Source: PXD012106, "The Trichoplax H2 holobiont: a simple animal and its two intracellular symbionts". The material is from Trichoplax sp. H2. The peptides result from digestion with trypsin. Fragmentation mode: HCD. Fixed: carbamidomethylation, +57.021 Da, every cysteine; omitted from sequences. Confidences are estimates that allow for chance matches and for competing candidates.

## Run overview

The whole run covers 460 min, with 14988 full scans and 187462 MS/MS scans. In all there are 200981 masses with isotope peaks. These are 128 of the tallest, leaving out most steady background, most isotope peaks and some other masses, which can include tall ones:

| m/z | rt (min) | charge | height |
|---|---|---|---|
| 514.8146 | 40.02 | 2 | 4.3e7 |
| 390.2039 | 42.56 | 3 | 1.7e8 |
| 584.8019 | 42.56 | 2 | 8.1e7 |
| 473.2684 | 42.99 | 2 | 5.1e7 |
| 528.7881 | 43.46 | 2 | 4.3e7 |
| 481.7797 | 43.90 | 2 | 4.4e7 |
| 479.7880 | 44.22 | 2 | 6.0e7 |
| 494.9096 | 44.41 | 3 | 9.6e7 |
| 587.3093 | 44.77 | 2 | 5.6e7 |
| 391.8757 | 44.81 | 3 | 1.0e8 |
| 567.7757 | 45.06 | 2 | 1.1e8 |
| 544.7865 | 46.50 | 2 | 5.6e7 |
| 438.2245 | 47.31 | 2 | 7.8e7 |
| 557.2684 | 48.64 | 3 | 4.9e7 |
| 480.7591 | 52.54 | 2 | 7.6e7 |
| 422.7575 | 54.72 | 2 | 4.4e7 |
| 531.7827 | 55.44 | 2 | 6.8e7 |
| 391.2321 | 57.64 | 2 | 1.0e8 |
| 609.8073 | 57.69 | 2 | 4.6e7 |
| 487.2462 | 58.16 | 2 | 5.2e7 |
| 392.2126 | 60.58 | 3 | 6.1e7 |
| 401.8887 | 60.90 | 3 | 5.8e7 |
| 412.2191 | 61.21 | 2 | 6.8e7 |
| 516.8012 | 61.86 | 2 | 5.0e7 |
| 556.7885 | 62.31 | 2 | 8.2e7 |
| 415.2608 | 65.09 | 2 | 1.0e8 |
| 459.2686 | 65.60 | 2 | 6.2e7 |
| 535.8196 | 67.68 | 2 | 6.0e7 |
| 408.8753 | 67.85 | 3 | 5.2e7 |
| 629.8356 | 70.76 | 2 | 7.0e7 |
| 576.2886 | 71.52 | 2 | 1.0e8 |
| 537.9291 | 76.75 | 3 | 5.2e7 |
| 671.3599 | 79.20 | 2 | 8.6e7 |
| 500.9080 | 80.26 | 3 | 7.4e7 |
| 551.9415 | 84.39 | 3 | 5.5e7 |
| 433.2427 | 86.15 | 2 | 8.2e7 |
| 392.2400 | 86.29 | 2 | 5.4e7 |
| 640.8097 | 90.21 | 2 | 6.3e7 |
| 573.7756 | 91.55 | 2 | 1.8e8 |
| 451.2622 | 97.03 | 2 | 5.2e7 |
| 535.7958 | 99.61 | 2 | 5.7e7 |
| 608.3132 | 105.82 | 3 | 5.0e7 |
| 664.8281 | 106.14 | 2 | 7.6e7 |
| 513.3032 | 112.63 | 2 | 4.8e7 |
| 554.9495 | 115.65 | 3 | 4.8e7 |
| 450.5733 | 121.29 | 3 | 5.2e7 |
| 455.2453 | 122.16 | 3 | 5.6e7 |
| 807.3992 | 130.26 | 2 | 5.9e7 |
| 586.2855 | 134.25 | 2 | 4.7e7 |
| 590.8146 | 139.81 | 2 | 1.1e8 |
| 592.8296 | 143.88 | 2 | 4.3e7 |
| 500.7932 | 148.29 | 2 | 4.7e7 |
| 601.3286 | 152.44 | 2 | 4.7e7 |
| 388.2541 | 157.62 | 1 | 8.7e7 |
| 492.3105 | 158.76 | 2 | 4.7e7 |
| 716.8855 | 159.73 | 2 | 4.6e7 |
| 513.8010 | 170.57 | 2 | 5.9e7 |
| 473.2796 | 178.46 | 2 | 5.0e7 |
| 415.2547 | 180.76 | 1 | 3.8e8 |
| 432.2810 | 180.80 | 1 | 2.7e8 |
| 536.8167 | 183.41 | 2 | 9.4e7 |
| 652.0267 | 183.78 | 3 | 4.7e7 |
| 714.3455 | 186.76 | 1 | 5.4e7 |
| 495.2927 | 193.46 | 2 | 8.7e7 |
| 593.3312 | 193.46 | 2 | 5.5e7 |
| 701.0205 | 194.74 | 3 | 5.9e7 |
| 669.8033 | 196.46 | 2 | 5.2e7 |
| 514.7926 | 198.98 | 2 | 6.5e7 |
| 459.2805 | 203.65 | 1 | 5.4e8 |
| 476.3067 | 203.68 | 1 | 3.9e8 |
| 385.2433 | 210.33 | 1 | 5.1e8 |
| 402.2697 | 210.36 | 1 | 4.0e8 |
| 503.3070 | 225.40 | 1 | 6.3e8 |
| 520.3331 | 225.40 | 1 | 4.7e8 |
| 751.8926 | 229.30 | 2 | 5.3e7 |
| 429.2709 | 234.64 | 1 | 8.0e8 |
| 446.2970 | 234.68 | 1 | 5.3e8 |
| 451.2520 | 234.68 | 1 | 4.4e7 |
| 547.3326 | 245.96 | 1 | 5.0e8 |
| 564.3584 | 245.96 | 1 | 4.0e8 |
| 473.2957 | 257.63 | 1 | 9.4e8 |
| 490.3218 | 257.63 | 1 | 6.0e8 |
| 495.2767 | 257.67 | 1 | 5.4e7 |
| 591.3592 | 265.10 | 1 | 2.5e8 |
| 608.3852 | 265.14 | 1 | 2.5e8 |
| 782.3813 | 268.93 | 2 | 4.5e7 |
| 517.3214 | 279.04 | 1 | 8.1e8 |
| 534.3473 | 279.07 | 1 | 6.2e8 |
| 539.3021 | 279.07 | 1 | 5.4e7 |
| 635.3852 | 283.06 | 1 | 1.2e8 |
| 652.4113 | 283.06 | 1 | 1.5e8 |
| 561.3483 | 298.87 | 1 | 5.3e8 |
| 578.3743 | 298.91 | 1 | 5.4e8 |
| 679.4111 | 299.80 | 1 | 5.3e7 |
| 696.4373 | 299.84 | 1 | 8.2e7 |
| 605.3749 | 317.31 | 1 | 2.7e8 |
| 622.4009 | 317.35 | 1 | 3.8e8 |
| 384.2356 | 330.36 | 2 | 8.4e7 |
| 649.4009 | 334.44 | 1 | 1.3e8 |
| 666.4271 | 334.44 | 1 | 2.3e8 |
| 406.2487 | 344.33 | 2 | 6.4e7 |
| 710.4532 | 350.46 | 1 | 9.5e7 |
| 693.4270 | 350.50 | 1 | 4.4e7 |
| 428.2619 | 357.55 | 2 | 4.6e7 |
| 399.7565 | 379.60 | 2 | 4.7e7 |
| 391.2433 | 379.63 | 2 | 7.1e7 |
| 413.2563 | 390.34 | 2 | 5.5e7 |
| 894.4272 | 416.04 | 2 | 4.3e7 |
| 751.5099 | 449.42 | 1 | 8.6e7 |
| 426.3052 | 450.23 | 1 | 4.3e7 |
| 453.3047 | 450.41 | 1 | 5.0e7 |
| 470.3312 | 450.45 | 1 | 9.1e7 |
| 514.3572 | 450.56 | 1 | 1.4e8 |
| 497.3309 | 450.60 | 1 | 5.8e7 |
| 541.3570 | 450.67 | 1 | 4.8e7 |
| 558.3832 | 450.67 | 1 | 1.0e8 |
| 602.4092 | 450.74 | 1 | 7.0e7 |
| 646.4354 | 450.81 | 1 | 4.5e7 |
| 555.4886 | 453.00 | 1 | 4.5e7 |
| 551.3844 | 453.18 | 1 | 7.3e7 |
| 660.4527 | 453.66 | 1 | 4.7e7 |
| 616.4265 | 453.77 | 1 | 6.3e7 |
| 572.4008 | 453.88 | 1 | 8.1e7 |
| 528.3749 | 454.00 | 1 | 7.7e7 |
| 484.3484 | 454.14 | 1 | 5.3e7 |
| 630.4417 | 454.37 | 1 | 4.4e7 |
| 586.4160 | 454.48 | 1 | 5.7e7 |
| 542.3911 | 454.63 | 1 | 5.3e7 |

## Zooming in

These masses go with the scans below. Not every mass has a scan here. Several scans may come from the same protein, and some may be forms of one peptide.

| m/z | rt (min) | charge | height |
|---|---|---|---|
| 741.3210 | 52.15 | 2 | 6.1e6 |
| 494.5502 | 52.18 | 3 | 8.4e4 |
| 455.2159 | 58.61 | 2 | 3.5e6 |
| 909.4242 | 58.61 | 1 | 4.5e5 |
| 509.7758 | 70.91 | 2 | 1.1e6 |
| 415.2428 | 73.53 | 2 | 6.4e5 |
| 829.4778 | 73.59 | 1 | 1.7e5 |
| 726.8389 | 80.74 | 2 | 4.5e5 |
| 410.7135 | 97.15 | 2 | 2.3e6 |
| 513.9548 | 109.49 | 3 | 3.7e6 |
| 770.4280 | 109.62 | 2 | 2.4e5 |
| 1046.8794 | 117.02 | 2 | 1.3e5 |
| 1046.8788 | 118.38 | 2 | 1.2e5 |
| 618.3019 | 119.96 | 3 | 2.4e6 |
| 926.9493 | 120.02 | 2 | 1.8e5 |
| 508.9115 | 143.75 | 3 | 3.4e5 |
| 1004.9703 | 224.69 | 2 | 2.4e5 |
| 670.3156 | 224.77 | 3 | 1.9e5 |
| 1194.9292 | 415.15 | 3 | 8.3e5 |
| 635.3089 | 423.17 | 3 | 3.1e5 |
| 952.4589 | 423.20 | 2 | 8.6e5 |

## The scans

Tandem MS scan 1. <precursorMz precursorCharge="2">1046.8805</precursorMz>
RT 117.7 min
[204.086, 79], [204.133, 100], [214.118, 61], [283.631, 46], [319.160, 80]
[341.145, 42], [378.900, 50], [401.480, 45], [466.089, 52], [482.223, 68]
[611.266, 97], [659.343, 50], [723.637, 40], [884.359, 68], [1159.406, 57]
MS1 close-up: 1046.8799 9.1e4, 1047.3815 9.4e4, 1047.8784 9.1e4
Ion assignments:
204.133 y2
319.160 y3
482.223 y4
611.266 y5
884.359 y8
214.118 b2
Proposed peptide: VNDGICDCCDGTDEYDGK
How sure: good, 90%
Source protein: Glucosidase 2 subunit beta (TRIADDRAFT_64136, B3S3S3, Trichoplax adhaerens)

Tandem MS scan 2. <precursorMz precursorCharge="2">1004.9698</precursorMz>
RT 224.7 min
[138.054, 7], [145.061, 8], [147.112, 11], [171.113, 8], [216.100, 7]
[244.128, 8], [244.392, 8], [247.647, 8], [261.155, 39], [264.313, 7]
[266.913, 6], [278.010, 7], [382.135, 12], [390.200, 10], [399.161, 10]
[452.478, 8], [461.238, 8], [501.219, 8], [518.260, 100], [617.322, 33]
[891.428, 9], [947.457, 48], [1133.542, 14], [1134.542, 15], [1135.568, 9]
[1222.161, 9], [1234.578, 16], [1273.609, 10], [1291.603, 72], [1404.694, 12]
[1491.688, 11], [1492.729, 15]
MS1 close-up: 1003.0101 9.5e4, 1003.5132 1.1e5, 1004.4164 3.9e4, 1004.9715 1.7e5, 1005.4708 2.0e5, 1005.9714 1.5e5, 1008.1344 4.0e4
Ion assignments:
147.112 y1
261.155 y2
390.200 y3
461.238 y4
518.260 y5
617.322 y6
947.457 y9
1133.542 y10
1234.578 y11
1291.603 y12
1404.694 y13
145.061 b2
1491.688 b15
244.128 y2-NH3
1273.609 y12-H2O
399.161 b5-H2O
171.113 internal-LG
216.100 internal-SQ
1134.542 y10 13C
Proposed peptide: SGGSQTSLGTWGSWVGAENK
How sure: firm, 99%
Source protein: Glucosidase 2 subunit beta (TRIADDRAFT_64136, B3S3S3, Trichoplax adhaerens)

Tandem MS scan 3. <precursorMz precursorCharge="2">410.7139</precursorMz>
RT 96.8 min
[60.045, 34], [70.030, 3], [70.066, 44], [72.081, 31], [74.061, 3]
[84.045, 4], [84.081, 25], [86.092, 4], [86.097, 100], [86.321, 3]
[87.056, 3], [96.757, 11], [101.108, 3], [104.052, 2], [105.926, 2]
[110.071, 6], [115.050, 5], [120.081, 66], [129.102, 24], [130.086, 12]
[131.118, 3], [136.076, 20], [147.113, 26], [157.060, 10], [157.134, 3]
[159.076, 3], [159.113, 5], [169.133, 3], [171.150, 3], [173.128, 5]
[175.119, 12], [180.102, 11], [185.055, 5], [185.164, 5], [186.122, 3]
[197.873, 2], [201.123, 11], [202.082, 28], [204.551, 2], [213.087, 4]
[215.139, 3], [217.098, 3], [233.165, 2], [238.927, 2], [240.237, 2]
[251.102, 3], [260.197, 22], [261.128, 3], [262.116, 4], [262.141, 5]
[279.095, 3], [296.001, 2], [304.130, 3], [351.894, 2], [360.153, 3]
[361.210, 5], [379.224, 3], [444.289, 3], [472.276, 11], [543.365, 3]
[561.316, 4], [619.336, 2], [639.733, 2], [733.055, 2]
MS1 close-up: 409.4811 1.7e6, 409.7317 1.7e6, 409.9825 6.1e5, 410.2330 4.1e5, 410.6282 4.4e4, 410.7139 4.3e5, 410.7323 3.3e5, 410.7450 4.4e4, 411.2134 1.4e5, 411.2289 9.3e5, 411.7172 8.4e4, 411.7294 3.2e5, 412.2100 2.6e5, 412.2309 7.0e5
Ion assignments:
147.113 y1
260.197 y2
472.276 y4
202.082 b2
129.102 y1-H2O
130.086 y1-NH3
185.055 b2-NH3
87.056 a1
213.087 internal-DP
360.153 internal-FDP
60.045 Imm-S
70.066 Imm-P
84.081 Imm-K-NH3
86.097 Imm-L/I
101.108 Imm-K
120.081 Imm-F
Proposed peptide: NSFDPLK
How sure: good, 90%
Source protein: ribonuclease P (TRIADDRAFT_59776, B3S6E4, Trichoplax adhaerens)

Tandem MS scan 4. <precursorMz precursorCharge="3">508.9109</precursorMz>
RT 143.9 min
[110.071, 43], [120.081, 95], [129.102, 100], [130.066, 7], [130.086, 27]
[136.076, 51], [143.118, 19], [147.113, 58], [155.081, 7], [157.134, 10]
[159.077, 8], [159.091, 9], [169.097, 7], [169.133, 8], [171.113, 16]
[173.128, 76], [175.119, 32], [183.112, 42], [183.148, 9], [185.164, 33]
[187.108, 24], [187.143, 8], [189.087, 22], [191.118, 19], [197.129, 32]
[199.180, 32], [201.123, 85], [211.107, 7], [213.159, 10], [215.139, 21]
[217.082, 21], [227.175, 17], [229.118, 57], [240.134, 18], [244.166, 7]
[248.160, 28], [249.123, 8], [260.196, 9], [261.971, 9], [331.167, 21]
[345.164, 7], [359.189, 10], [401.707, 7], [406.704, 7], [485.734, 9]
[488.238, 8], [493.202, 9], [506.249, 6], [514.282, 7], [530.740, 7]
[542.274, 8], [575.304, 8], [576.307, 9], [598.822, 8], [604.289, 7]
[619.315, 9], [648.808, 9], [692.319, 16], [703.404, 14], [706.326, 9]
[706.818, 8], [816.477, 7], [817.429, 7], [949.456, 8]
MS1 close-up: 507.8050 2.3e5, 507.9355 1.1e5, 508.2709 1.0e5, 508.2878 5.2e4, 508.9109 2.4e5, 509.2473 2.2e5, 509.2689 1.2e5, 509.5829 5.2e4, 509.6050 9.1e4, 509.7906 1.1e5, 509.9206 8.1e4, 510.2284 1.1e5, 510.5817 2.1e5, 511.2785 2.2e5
Ion assignments:
147.113 y1
248.160 y2
506.249 y4
692.319 y5
949.456 y7
648.808 y10(2+)
706.326 y11(2+)
229.118 b2
129.102 y1-H2O
130.086 y1-NH3
359.189 y3-H2O
488.238 y4-H2O
604.289 y9-H2O(2+)
211.107 b2-H2O
201.123 a2
120.081 Imm-F
159.091 Imm-W
Proposed peptide: LDAFEKEWEETK
How sure: firm, 99%
Source protein: Glucosidase 2 subunit beta (TRIADDRAFT_64136, B3S3S3, Trichoplax adhaerens)

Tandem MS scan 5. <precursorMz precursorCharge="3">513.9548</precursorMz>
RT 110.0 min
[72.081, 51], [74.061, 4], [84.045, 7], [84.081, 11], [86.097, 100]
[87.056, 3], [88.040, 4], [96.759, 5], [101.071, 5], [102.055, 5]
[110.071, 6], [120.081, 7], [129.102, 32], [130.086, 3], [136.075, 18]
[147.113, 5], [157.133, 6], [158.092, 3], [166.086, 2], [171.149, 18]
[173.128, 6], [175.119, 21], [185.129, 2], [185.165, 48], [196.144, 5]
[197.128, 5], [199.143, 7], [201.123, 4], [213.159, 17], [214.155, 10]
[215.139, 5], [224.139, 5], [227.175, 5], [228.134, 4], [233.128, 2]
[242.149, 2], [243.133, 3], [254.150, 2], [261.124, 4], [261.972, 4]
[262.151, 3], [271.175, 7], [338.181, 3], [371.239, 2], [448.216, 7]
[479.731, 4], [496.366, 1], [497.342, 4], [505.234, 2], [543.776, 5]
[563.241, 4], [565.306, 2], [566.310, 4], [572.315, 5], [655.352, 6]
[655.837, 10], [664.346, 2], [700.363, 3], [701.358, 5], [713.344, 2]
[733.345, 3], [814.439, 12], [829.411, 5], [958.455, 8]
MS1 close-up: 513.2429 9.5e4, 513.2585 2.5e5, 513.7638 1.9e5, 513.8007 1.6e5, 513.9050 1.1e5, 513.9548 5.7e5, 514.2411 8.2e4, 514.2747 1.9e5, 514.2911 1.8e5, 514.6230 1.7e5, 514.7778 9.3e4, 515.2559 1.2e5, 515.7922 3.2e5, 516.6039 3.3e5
Ion assignments:
175.119 y1
448.216 y4
563.241 y5
733.345 y7
958.455 y9
479.731 y9(2+)
543.776 y10(2+)
664.346 y12(2+)
213.159 b2
158.092 y1-NH3
655.352 y12-H2O(2+)
655.837 y12-NH3(2+)
185.165 a2
214.155 internal-QI-CO
228.134 internal-VQ
242.149 internal-QI
72.081 Imm-V
84.045 Imm-E-H2O
84.081 Imm-K-NH3
86.097 Imm-L/I
88.040 Imm-D
101.071 Imm-Q
102.055 Imm-E
Proposed peptide: LVQIKPQGLDSGER
How sure: firm, 99%
Source protein: Glucosidase 2 subunit beta (TRIADDRAFT_64136, B3S3S3, Trichoplax adhaerens)

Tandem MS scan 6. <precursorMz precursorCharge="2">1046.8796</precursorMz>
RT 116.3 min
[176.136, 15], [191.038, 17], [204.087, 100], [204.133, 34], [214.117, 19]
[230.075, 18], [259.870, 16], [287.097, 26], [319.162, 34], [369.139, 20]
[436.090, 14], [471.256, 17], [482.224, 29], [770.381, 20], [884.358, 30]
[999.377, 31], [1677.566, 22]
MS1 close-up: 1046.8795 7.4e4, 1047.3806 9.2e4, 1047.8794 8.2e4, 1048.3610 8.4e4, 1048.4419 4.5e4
The same precursor as scan 1. Recurring here: that scan's b2, y2, y3, y4 and y8.
Ion assignments:
204.133 y2
319.162 y3
482.224 y4
884.358 y8
999.377 y9
214.117 b2
369.139 b4-NH3
230.075 internal-ND
287.097 internal-NDG
436.090 internal-CDC
Proposed peptide: VNDGICDCCDGTDEYDGK
How sure: good, 90%
Source protein: Glucosidase 2 subunit beta (TRIADDRAFT_64136, B3S3S3, Trichoplax adhaerens)

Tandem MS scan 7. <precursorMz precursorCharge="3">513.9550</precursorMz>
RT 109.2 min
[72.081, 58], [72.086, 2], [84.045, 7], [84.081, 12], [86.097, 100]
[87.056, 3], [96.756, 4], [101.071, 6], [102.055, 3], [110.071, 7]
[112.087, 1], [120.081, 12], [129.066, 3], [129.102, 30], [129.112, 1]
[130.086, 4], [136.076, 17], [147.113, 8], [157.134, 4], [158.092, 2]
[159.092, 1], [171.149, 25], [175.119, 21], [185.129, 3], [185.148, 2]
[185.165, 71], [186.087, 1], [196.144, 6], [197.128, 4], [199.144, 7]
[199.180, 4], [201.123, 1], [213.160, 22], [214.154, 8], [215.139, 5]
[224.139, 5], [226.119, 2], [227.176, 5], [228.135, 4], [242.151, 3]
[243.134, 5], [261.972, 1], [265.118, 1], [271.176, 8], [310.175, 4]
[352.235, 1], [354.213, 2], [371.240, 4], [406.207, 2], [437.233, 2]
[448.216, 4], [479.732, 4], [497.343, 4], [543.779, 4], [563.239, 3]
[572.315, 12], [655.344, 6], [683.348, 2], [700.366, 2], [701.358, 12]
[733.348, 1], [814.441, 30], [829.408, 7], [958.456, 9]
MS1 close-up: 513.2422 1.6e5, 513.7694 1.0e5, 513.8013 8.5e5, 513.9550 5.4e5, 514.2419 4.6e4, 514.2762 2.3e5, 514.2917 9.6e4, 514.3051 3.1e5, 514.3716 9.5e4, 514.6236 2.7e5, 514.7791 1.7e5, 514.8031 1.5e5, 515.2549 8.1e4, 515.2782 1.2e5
The same precursor as scan 5. Shared peaks include scan 5's b2, y1, y4, y5, y7, y9, y9(2+) and y10(2+).
Ion assignments:
175.119 y1
448.216 y4
563.239 y5
733.348 y7
958.456 y9
479.732 y9(2+)
543.779 y10(2+)
213.160 b2
158.092 y1-NH3
655.344 y12-H2O(2+)
185.165 a2
186.087 internal-QG
214.154 internal-QI-CO
226.119 internal-PQ
228.135 internal-VQ
242.151 internal-QI
354.213 internal-KPQ
72.081 Imm-V
84.045 Imm-E-H2O
84.081 Imm-K-NH3
86.097 Imm-L/I
101.071 Imm-Q
102.055 Imm-E
112.087 Imm-R-NH3
129.112 Imm-R
Proposed peptide: LVQIKPQGLDSGER
How sure: firm, 99%
Source protein: Glucosidase 2 subunit beta (TRIADDRAFT_64136, B3S3S3, Trichoplax adhaerens)

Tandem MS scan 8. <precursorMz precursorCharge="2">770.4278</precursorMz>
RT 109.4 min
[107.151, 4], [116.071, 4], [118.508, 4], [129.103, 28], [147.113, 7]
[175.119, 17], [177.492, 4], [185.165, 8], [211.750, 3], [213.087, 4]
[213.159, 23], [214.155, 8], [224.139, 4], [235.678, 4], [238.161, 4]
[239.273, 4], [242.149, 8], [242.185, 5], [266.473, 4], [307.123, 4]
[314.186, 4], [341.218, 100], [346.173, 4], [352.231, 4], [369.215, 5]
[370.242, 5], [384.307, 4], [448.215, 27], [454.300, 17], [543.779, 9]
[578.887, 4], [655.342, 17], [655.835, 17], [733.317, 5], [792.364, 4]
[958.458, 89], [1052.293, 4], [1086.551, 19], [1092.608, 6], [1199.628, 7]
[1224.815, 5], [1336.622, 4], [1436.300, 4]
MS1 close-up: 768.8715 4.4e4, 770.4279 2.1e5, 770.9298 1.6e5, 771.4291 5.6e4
Same neutral mass as scan 5, in a different charge state. The peaks in common include scan 5's b2, y1, y4, y9 and y10(2+).
Ion assignments:
175.119 y1
448.215 y4
958.458 y9
1086.551 y10
543.779 y10(2+)
1199.628 y11
213.159 b2
341.218 b3
454.300 b4
655.342 y12-H2O(2+)
655.835 y12-NH3(2+)
185.165 a2
214.155 internal-QI-CO
242.149 internal-QI
242.185 internal-IK
370.242 internal-QIK
Proposed peptide: LVQIKPQGLDSGER
How sure: good, 90%
Source protein: Glucosidase 2 subunit beta (TRIADDRAFT_64136, B3S3S3, Trichoplax adhaerens)

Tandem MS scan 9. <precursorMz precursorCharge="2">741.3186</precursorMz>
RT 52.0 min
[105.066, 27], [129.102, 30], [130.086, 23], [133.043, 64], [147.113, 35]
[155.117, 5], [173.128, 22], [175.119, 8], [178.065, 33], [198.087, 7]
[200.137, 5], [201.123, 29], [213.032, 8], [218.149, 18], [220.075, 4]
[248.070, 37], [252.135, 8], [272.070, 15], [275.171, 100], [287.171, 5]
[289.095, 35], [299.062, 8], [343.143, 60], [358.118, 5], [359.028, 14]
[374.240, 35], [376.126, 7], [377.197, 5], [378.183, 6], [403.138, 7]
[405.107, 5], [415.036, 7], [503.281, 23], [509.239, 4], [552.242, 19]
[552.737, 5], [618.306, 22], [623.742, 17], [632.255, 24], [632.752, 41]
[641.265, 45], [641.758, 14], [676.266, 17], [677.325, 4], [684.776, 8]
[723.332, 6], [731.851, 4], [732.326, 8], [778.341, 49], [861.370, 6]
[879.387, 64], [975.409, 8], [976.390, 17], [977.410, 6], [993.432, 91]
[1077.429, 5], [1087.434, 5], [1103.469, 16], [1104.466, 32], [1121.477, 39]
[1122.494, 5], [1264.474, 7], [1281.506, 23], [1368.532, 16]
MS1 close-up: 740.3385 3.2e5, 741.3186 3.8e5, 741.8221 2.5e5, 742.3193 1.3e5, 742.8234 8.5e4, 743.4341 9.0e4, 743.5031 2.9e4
Ion assignments:
147.113 y1
218.149 y2
275.171 y3
374.240 y4
503.281 y5
618.306 y6
778.341 y7
879.387 y8
993.432 y9
1121.477 y10
1281.506 y11
641.265 y11(2+)
1368.532 y12
684.776 y12(2+)
201.123 b2
1264.474 b11
129.102 y1-H2O
130.086 y1-NH3
200.137 y2-H2O
861.370 y8-H2O
975.409 y9-H2O
976.390 y9-NH3
1103.469 y10-H2O
1104.466 y10-NH3
552.242 y10-H2O(2+)
552.737 y10-NH3(2+)
632.255 y11-H2O(2+)
632.752 y11-NH3(2+)
676.266 y12-NH3(2+)
343.143 b3-H2O
173.128 a2
732.326 prec-H2O(2+)
220.075 internal-SC-CO
248.070 internal-SC
289.095 internal-CQ
358.118 internal-SCQ-H2O
376.126 internal-SCQ
403.138 internal-CQN
405.107 internal-CDE
133.043 Imm-C(cam)
Proposed peptide: ISCQNTCDEVGAK
How sure: firm, 99%
Source protein: Glucosidase 2 subunit beta (TRIADDRAFT_64136, B3S3S3, Trichoplax adhaerens)

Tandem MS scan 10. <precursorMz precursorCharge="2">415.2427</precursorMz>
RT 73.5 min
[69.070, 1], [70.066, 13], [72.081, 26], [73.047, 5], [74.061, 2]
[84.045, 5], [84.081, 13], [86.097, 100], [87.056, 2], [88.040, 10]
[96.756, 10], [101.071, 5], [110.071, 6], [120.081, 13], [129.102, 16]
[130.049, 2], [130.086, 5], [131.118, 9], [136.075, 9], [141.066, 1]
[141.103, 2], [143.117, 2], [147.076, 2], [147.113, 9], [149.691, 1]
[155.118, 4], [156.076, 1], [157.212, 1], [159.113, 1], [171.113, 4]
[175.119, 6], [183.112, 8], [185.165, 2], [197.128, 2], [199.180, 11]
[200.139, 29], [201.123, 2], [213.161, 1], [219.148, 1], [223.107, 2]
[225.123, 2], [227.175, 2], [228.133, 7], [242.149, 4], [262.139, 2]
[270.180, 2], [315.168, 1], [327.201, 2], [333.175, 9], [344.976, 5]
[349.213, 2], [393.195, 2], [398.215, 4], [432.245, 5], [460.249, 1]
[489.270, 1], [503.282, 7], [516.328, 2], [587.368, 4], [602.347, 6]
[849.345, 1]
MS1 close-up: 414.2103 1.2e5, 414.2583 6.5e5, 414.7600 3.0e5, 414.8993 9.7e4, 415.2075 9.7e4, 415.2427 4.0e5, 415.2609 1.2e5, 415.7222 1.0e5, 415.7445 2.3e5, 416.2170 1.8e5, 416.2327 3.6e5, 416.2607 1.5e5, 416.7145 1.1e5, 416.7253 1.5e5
Ion assignments:
147.113 y1
262.139 y2
333.175 y3
432.245 y4
503.282 y5
602.347 y6
228.133 b2
327.201 b3
129.102 y1-H2O
130.086 y1-NH3
315.168 y3-H2O
349.213 y7-H2O(2+)
87.056 a1
200.139 a2
143.117 internal-VA-CO
171.113 internal-VA
242.149 internal-AVA
270.180 internal-VAV
72.081 Imm-V
84.081 Imm-K-NH3
86.097 Imm-L/I
88.040 Imm-D
Proposed peptide: NLVAVADK
How sure: firm, 99%
Source protein: Glucosidase 2 subunit beta (TRIADDRAFT_64136, B3S3S3, Trichoplax adhaerens)

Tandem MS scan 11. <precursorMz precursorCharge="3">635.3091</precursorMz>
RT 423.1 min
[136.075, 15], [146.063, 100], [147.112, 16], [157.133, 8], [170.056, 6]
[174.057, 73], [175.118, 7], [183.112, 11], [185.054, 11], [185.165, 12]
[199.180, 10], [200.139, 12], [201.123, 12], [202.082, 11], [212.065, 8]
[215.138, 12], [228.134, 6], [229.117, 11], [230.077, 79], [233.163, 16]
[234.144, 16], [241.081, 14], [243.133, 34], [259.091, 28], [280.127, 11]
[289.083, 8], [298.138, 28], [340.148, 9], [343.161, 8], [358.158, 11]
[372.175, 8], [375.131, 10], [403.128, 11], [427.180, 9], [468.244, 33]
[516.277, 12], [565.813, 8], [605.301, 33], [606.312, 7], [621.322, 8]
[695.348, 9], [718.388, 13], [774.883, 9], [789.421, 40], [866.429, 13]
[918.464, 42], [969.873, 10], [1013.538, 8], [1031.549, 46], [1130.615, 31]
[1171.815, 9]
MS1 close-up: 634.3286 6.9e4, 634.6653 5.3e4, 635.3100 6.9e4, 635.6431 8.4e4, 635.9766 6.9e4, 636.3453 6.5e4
Ion assignments:
147.112 y1
234.144 y2
468.244 y4
605.301 y5
718.388 y6
789.421 y7
918.464 y8
1031.549 y9
516.277 y9(2+)
1130.615 y10
565.813 y10(2+)
174.057 b1
289.083 b2
403.128 b3
1013.538 y9-H2O
621.322 y11-H2O(2+)
146.063 a1
375.131 a3
200.139 internal-NL-CO
201.123 internal-EV-CO
202.082 internal-DN-CO
215.138 internal-LE-CO
228.134 internal-NL
229.117 internal-EV
230.077 internal-DN
241.081 internal-EE-H2O
243.133 internal-LE
259.091 internal-EE
340.148 internal-EEV-H2O
343.161 internal-DNL
358.158 internal-EEV
372.175 internal-LEE
Proposed peptide: (ac)-MDNLEEVLEALHSFSK
How sure: firm, 99%
Source protein: Serine/threonine-protein phosphatase 4 regulatory subunit 2 (TRIADDRAFT_55408, B3RUT7, Trichoplax adhaerens)

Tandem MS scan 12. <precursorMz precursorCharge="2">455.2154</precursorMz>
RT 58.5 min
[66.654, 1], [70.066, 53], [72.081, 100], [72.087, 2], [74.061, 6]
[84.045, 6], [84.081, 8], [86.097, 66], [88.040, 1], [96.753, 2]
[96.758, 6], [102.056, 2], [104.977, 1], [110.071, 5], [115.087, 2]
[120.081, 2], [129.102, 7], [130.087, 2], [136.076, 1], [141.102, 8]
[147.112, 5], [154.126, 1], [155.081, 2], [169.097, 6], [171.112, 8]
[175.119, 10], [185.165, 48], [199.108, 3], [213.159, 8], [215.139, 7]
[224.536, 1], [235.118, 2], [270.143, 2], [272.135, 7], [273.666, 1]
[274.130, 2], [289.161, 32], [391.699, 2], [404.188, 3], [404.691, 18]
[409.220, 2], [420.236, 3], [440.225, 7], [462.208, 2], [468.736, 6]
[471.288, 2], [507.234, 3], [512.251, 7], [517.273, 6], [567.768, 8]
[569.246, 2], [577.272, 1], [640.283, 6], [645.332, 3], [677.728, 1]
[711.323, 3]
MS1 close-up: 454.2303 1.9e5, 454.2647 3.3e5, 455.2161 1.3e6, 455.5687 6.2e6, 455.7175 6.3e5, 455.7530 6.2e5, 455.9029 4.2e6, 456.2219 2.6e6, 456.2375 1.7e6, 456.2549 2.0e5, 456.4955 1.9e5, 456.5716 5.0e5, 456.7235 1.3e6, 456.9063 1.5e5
Ion assignments:
175.119 y1
409.220 y3
569.246 y4
640.283 y5
711.323 y6
404.691 y7(2+)
199.108 b2
270.143 b3
74.061 a1
171.112 a2
70.066 Imm-P
120.081 Imm-F
Proposed peptide: TPAACFSR
How sure: firm, 99%
Source protein: Glucosidase 2 subunit beta (TRIADDRAFT_64136, B3S3S3, Trichoplax adhaerens)

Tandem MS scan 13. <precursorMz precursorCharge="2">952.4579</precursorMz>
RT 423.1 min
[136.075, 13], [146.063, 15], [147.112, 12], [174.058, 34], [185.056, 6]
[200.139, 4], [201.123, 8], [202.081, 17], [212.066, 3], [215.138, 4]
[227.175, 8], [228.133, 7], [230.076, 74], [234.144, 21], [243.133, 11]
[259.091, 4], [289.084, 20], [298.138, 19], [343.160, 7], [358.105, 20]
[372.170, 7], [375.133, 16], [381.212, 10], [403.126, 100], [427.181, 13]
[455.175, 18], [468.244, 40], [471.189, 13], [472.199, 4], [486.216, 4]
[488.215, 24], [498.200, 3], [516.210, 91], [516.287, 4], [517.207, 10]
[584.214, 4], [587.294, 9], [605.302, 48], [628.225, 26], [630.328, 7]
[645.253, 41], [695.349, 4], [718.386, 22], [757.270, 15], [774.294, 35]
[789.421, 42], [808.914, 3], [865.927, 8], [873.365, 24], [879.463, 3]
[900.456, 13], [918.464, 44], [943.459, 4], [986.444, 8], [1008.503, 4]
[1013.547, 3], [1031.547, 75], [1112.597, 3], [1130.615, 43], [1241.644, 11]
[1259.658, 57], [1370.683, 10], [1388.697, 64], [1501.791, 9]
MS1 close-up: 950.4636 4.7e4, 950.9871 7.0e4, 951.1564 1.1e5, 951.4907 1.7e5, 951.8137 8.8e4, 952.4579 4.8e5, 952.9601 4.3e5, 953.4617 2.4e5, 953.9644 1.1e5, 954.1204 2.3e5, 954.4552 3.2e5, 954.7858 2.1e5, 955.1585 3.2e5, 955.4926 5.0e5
Same neutral mass as scan 11, at another charge and at about the same time. Recurring here: that scan's y2, y4, y5, y6, y7, y8, y9 and y10.
Ion assignments:
147.112 y1
234.144 y2
381.212 y3
468.244 y4
605.302 y5
718.386 y6
789.421 y7
918.464 y8
1031.547 y9
1130.615 y10
1259.658 y11
630.328 y11(2+)
1388.697 y12
1501.791 y13
865.927 y15(2+)
174.058 b1
289.084 b2
403.126 b3
516.210 b4
645.253 b5
774.294 b6
873.365 b7
986.444 b8
587.294 y5-H2O
900.456 y8-H2O
1013.547 y9-H2O
1112.597 y10-H2O
1241.644 y11-H2O
1370.683 y12-H2O
498.200 b4-H2O
628.225 b5-NH3
757.270 b6-NH3
146.063 a1
375.133 a3
488.215 a4
200.139 internal-NL-CO
202.081 internal-DN-CO
215.138 internal-LE-CO
228.133 internal-NL
230.076 internal-DN
243.133 internal-LE
259.091 internal-EE
343.160 internal-DNL
472.199 internal-DNLE
486.216 internal-NLEE
Proposed peptide: (ac)-MDNLEEVLEALHSFSK
How sure: firm, 99%
Source protein: Serine/threonine-protein phosphatase 4 regulatory subunit 2 (TRIADDRAFT_55408, B3RUT7, Trichoplax adhaerens)

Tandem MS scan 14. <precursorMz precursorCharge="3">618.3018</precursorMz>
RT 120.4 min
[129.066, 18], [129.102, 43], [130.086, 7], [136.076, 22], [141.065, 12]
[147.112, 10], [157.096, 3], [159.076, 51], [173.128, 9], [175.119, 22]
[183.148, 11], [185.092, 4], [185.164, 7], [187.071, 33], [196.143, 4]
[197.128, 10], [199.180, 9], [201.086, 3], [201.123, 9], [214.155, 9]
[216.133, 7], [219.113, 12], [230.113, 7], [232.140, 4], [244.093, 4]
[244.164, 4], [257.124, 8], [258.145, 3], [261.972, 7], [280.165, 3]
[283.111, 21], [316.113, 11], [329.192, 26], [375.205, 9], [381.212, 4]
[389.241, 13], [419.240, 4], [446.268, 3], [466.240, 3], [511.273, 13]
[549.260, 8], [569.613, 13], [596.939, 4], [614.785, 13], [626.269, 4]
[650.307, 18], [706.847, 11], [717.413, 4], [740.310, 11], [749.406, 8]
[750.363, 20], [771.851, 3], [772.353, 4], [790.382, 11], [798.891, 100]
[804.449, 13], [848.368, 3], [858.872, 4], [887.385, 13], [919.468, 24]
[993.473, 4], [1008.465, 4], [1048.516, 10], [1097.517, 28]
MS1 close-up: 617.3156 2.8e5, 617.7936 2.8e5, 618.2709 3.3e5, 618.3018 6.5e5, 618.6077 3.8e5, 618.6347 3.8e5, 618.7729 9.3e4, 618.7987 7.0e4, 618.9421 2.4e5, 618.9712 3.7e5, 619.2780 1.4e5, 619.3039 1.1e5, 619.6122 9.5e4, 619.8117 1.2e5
Ion assignments:
175.119 y1
419.240 y3
749.406 y6
375.205 y6(2+)
614.785 y10(2+)
650.307 y11(2+)
706.847 y12(2+)
750.363 y13(2+)
798.891 y14(2+)
129.066 b2
257.124 b3
790.382 y14-NH3(2+)
136.076 Imm-Y
Proposed peptide: GAQPSLASNYDSSRPFR
How sure: firm, 99%
Source protein: Glucosidase 2 subunit beta (TRIADDRAFT_64136, B3S3S3, Trichoplax adhaerens)
Looks chimeric with: M(ox)YDDSKPIFNCYQR (3+), giving y3 466.240, y4 626.269, y5 740.310, y6 887.385, y8 1097.517

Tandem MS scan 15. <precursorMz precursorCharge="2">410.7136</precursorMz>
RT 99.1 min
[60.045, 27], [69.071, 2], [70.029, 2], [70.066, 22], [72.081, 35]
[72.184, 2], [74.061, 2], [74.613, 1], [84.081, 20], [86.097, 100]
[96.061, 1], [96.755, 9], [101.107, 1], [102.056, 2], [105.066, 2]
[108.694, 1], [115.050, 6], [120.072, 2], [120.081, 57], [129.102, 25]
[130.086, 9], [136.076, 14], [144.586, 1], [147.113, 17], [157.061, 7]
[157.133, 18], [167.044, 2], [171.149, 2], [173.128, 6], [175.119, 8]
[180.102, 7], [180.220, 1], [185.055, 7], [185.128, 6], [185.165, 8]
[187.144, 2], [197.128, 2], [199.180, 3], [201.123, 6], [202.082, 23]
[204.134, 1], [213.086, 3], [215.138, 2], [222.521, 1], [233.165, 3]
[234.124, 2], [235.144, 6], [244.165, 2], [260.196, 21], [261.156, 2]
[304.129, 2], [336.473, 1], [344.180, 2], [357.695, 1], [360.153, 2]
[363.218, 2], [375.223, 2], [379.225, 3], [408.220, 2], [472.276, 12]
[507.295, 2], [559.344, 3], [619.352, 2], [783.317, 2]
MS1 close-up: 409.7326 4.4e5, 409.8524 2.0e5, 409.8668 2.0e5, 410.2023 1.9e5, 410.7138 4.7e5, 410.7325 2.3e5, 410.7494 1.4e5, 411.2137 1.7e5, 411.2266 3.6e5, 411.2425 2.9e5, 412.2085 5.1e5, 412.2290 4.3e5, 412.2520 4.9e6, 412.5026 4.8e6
The same precursor as scan 3, but 2 min later. Recurring here: scan 3's b2, y1, y2 and y4.
Ion assignments:
147.113 y1
260.196 y2
472.276 y4
202.082 b2
129.102 y1-H2O
130.086 y1-NH3
185.055 b2-NH3
213.086 internal-DP
360.153 internal-FDP
60.045 Imm-S
70.066 Imm-P
84.081 Imm-K-NH3
86.097 Imm-L/I
101.107 Imm-K
120.081 Imm-F
Proposed peptide: NSFDPLK
How sure: good, 90%
Source protein: ribonuclease P (TRIADDRAFT_59776, B3S6E4, Trichoplax adhaerens)

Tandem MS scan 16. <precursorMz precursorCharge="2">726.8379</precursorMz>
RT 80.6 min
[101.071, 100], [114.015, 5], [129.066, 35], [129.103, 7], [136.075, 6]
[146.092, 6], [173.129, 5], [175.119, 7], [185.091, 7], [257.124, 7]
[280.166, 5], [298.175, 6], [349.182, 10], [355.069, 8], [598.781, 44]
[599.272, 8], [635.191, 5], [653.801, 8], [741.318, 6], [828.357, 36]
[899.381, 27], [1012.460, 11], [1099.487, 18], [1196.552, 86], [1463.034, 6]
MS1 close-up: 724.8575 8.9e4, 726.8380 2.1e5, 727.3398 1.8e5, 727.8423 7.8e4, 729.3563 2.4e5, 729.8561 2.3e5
Compared with scan 14, this peptide measures about 400.22 Da lighter. Shared peaks include scan 14's b2, b3 and y1. Moved by the same mass, divided by the ion's charge: scan 14's y6 to 349.182 (y3 here), y14(2+) to 598.781 (y11(2+) here).
Ion assignments:
175.119 y1
349.182 y3
741.318 y6
828.357 y7
899.381 y8
1012.460 y9
1099.487 y10
1196.552 y11
598.781 y11(2+)
129.066 b2
257.124 b3
653.801 y12-H2O(2+)
101.071 a2
185.091 internal-PS
280.166 internal-PSL-H2O
298.175 internal-PSL
136.075 Imm-Y
Proposed peptide: GAQPSLASNYDSSR
How sure: firm, 99%
Source protein: Glucosidase 2 subunit beta (TRIADDRAFT_64136, B3S3S3, Trichoplax adhaerens)

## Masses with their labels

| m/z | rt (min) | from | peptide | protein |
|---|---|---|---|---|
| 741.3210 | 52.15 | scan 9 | ISCQNTCDEVGAK | Glucosidase 2 subunit beta (B3S3S3) |
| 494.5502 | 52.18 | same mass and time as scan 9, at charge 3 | ISCQNTCDEVGAK | Glucosidase 2 subunit beta (B3S3S3) |
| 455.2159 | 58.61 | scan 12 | TPAACFSR | Glucosidase 2 subunit beta (B3S3S3) |
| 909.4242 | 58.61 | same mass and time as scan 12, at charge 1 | TPAACFSR | Glucosidase 2 subunit beta (B3S3S3) |
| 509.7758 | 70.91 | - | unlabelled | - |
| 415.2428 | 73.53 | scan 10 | NLVAVADK | Glucosidase 2 subunit beta (B3S3S3) |
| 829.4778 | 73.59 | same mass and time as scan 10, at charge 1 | NLVAVADK | Glucosidase 2 subunit beta (B3S3S3) |
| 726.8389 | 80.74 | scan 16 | GAQPSLASNYDSSR | Glucosidase 2 subunit beta (B3S3S3) |
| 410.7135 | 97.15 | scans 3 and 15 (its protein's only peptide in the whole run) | NSFDPLK | ribonuclease P (B3S6E4) (rests on one peptide) |
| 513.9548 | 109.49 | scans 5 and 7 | LVQIKPQGLDSGER | Glucosidase 2 subunit beta (B3S3S3) |
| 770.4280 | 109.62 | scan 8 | LVQIKPQGLDSGER | Glucosidase 2 subunit beta (B3S3S3) |
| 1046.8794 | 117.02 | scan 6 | VNDGICDCCDGTDEYDGK | Glucosidase 2 subunit beta (B3S3S3) |
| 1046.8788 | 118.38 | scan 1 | VNDGICDCCDGTDEYDGK | Glucosidase 2 subunit beta (B3S3S3) |
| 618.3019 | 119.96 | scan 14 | GAQPSLASNYDSSRPFR | Glucosidase 2 subunit beta (B3S3S3) |
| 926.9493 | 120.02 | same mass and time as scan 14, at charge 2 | GAQPSLASNYDSSRPFR | Glucosidase 2 subunit beta (B3S3S3) |
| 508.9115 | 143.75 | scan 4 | LDAFEKEWEETK | Glucosidase 2 subunit beta (B3S3S3) |
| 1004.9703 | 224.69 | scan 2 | SGGSQTSLGTWGSWVGAENK | Glucosidase 2 subunit beta (B3S3S3) |
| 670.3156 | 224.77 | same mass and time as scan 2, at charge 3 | SGGSQTSLGTWGSWVGAENK | Glucosidase 2 subunit beta (B3S3S3) |
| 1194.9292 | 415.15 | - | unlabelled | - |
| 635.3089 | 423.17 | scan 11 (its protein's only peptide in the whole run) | (ac)-MDNLEEVLEALHSFSK | Serine/threonine-protein phosphatase 4 regulatory subunit 2 (B3RUT7) (rests on one peptide) |
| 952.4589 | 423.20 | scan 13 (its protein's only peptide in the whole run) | (ac)-MDNLEEVLEALHSFSK | Serine/threonine-protein phosphatase 4 regulatory subunit 2 (B3RUT7) (rests on one peptide) |

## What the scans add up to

- Scans 1, 2, 4, 5, 6, 7, 8, 9, 10, 12, 14 and 16: 9 peptides of Glucosidase 2 subunit beta (TRIADDRAFT_64136, B3S3S3, Trichoplax adhaerens). These scans cover residues 33-49, 103-133, 202-213, 292-305, 356-363, 430-449 and 498-505 of its 514 residues.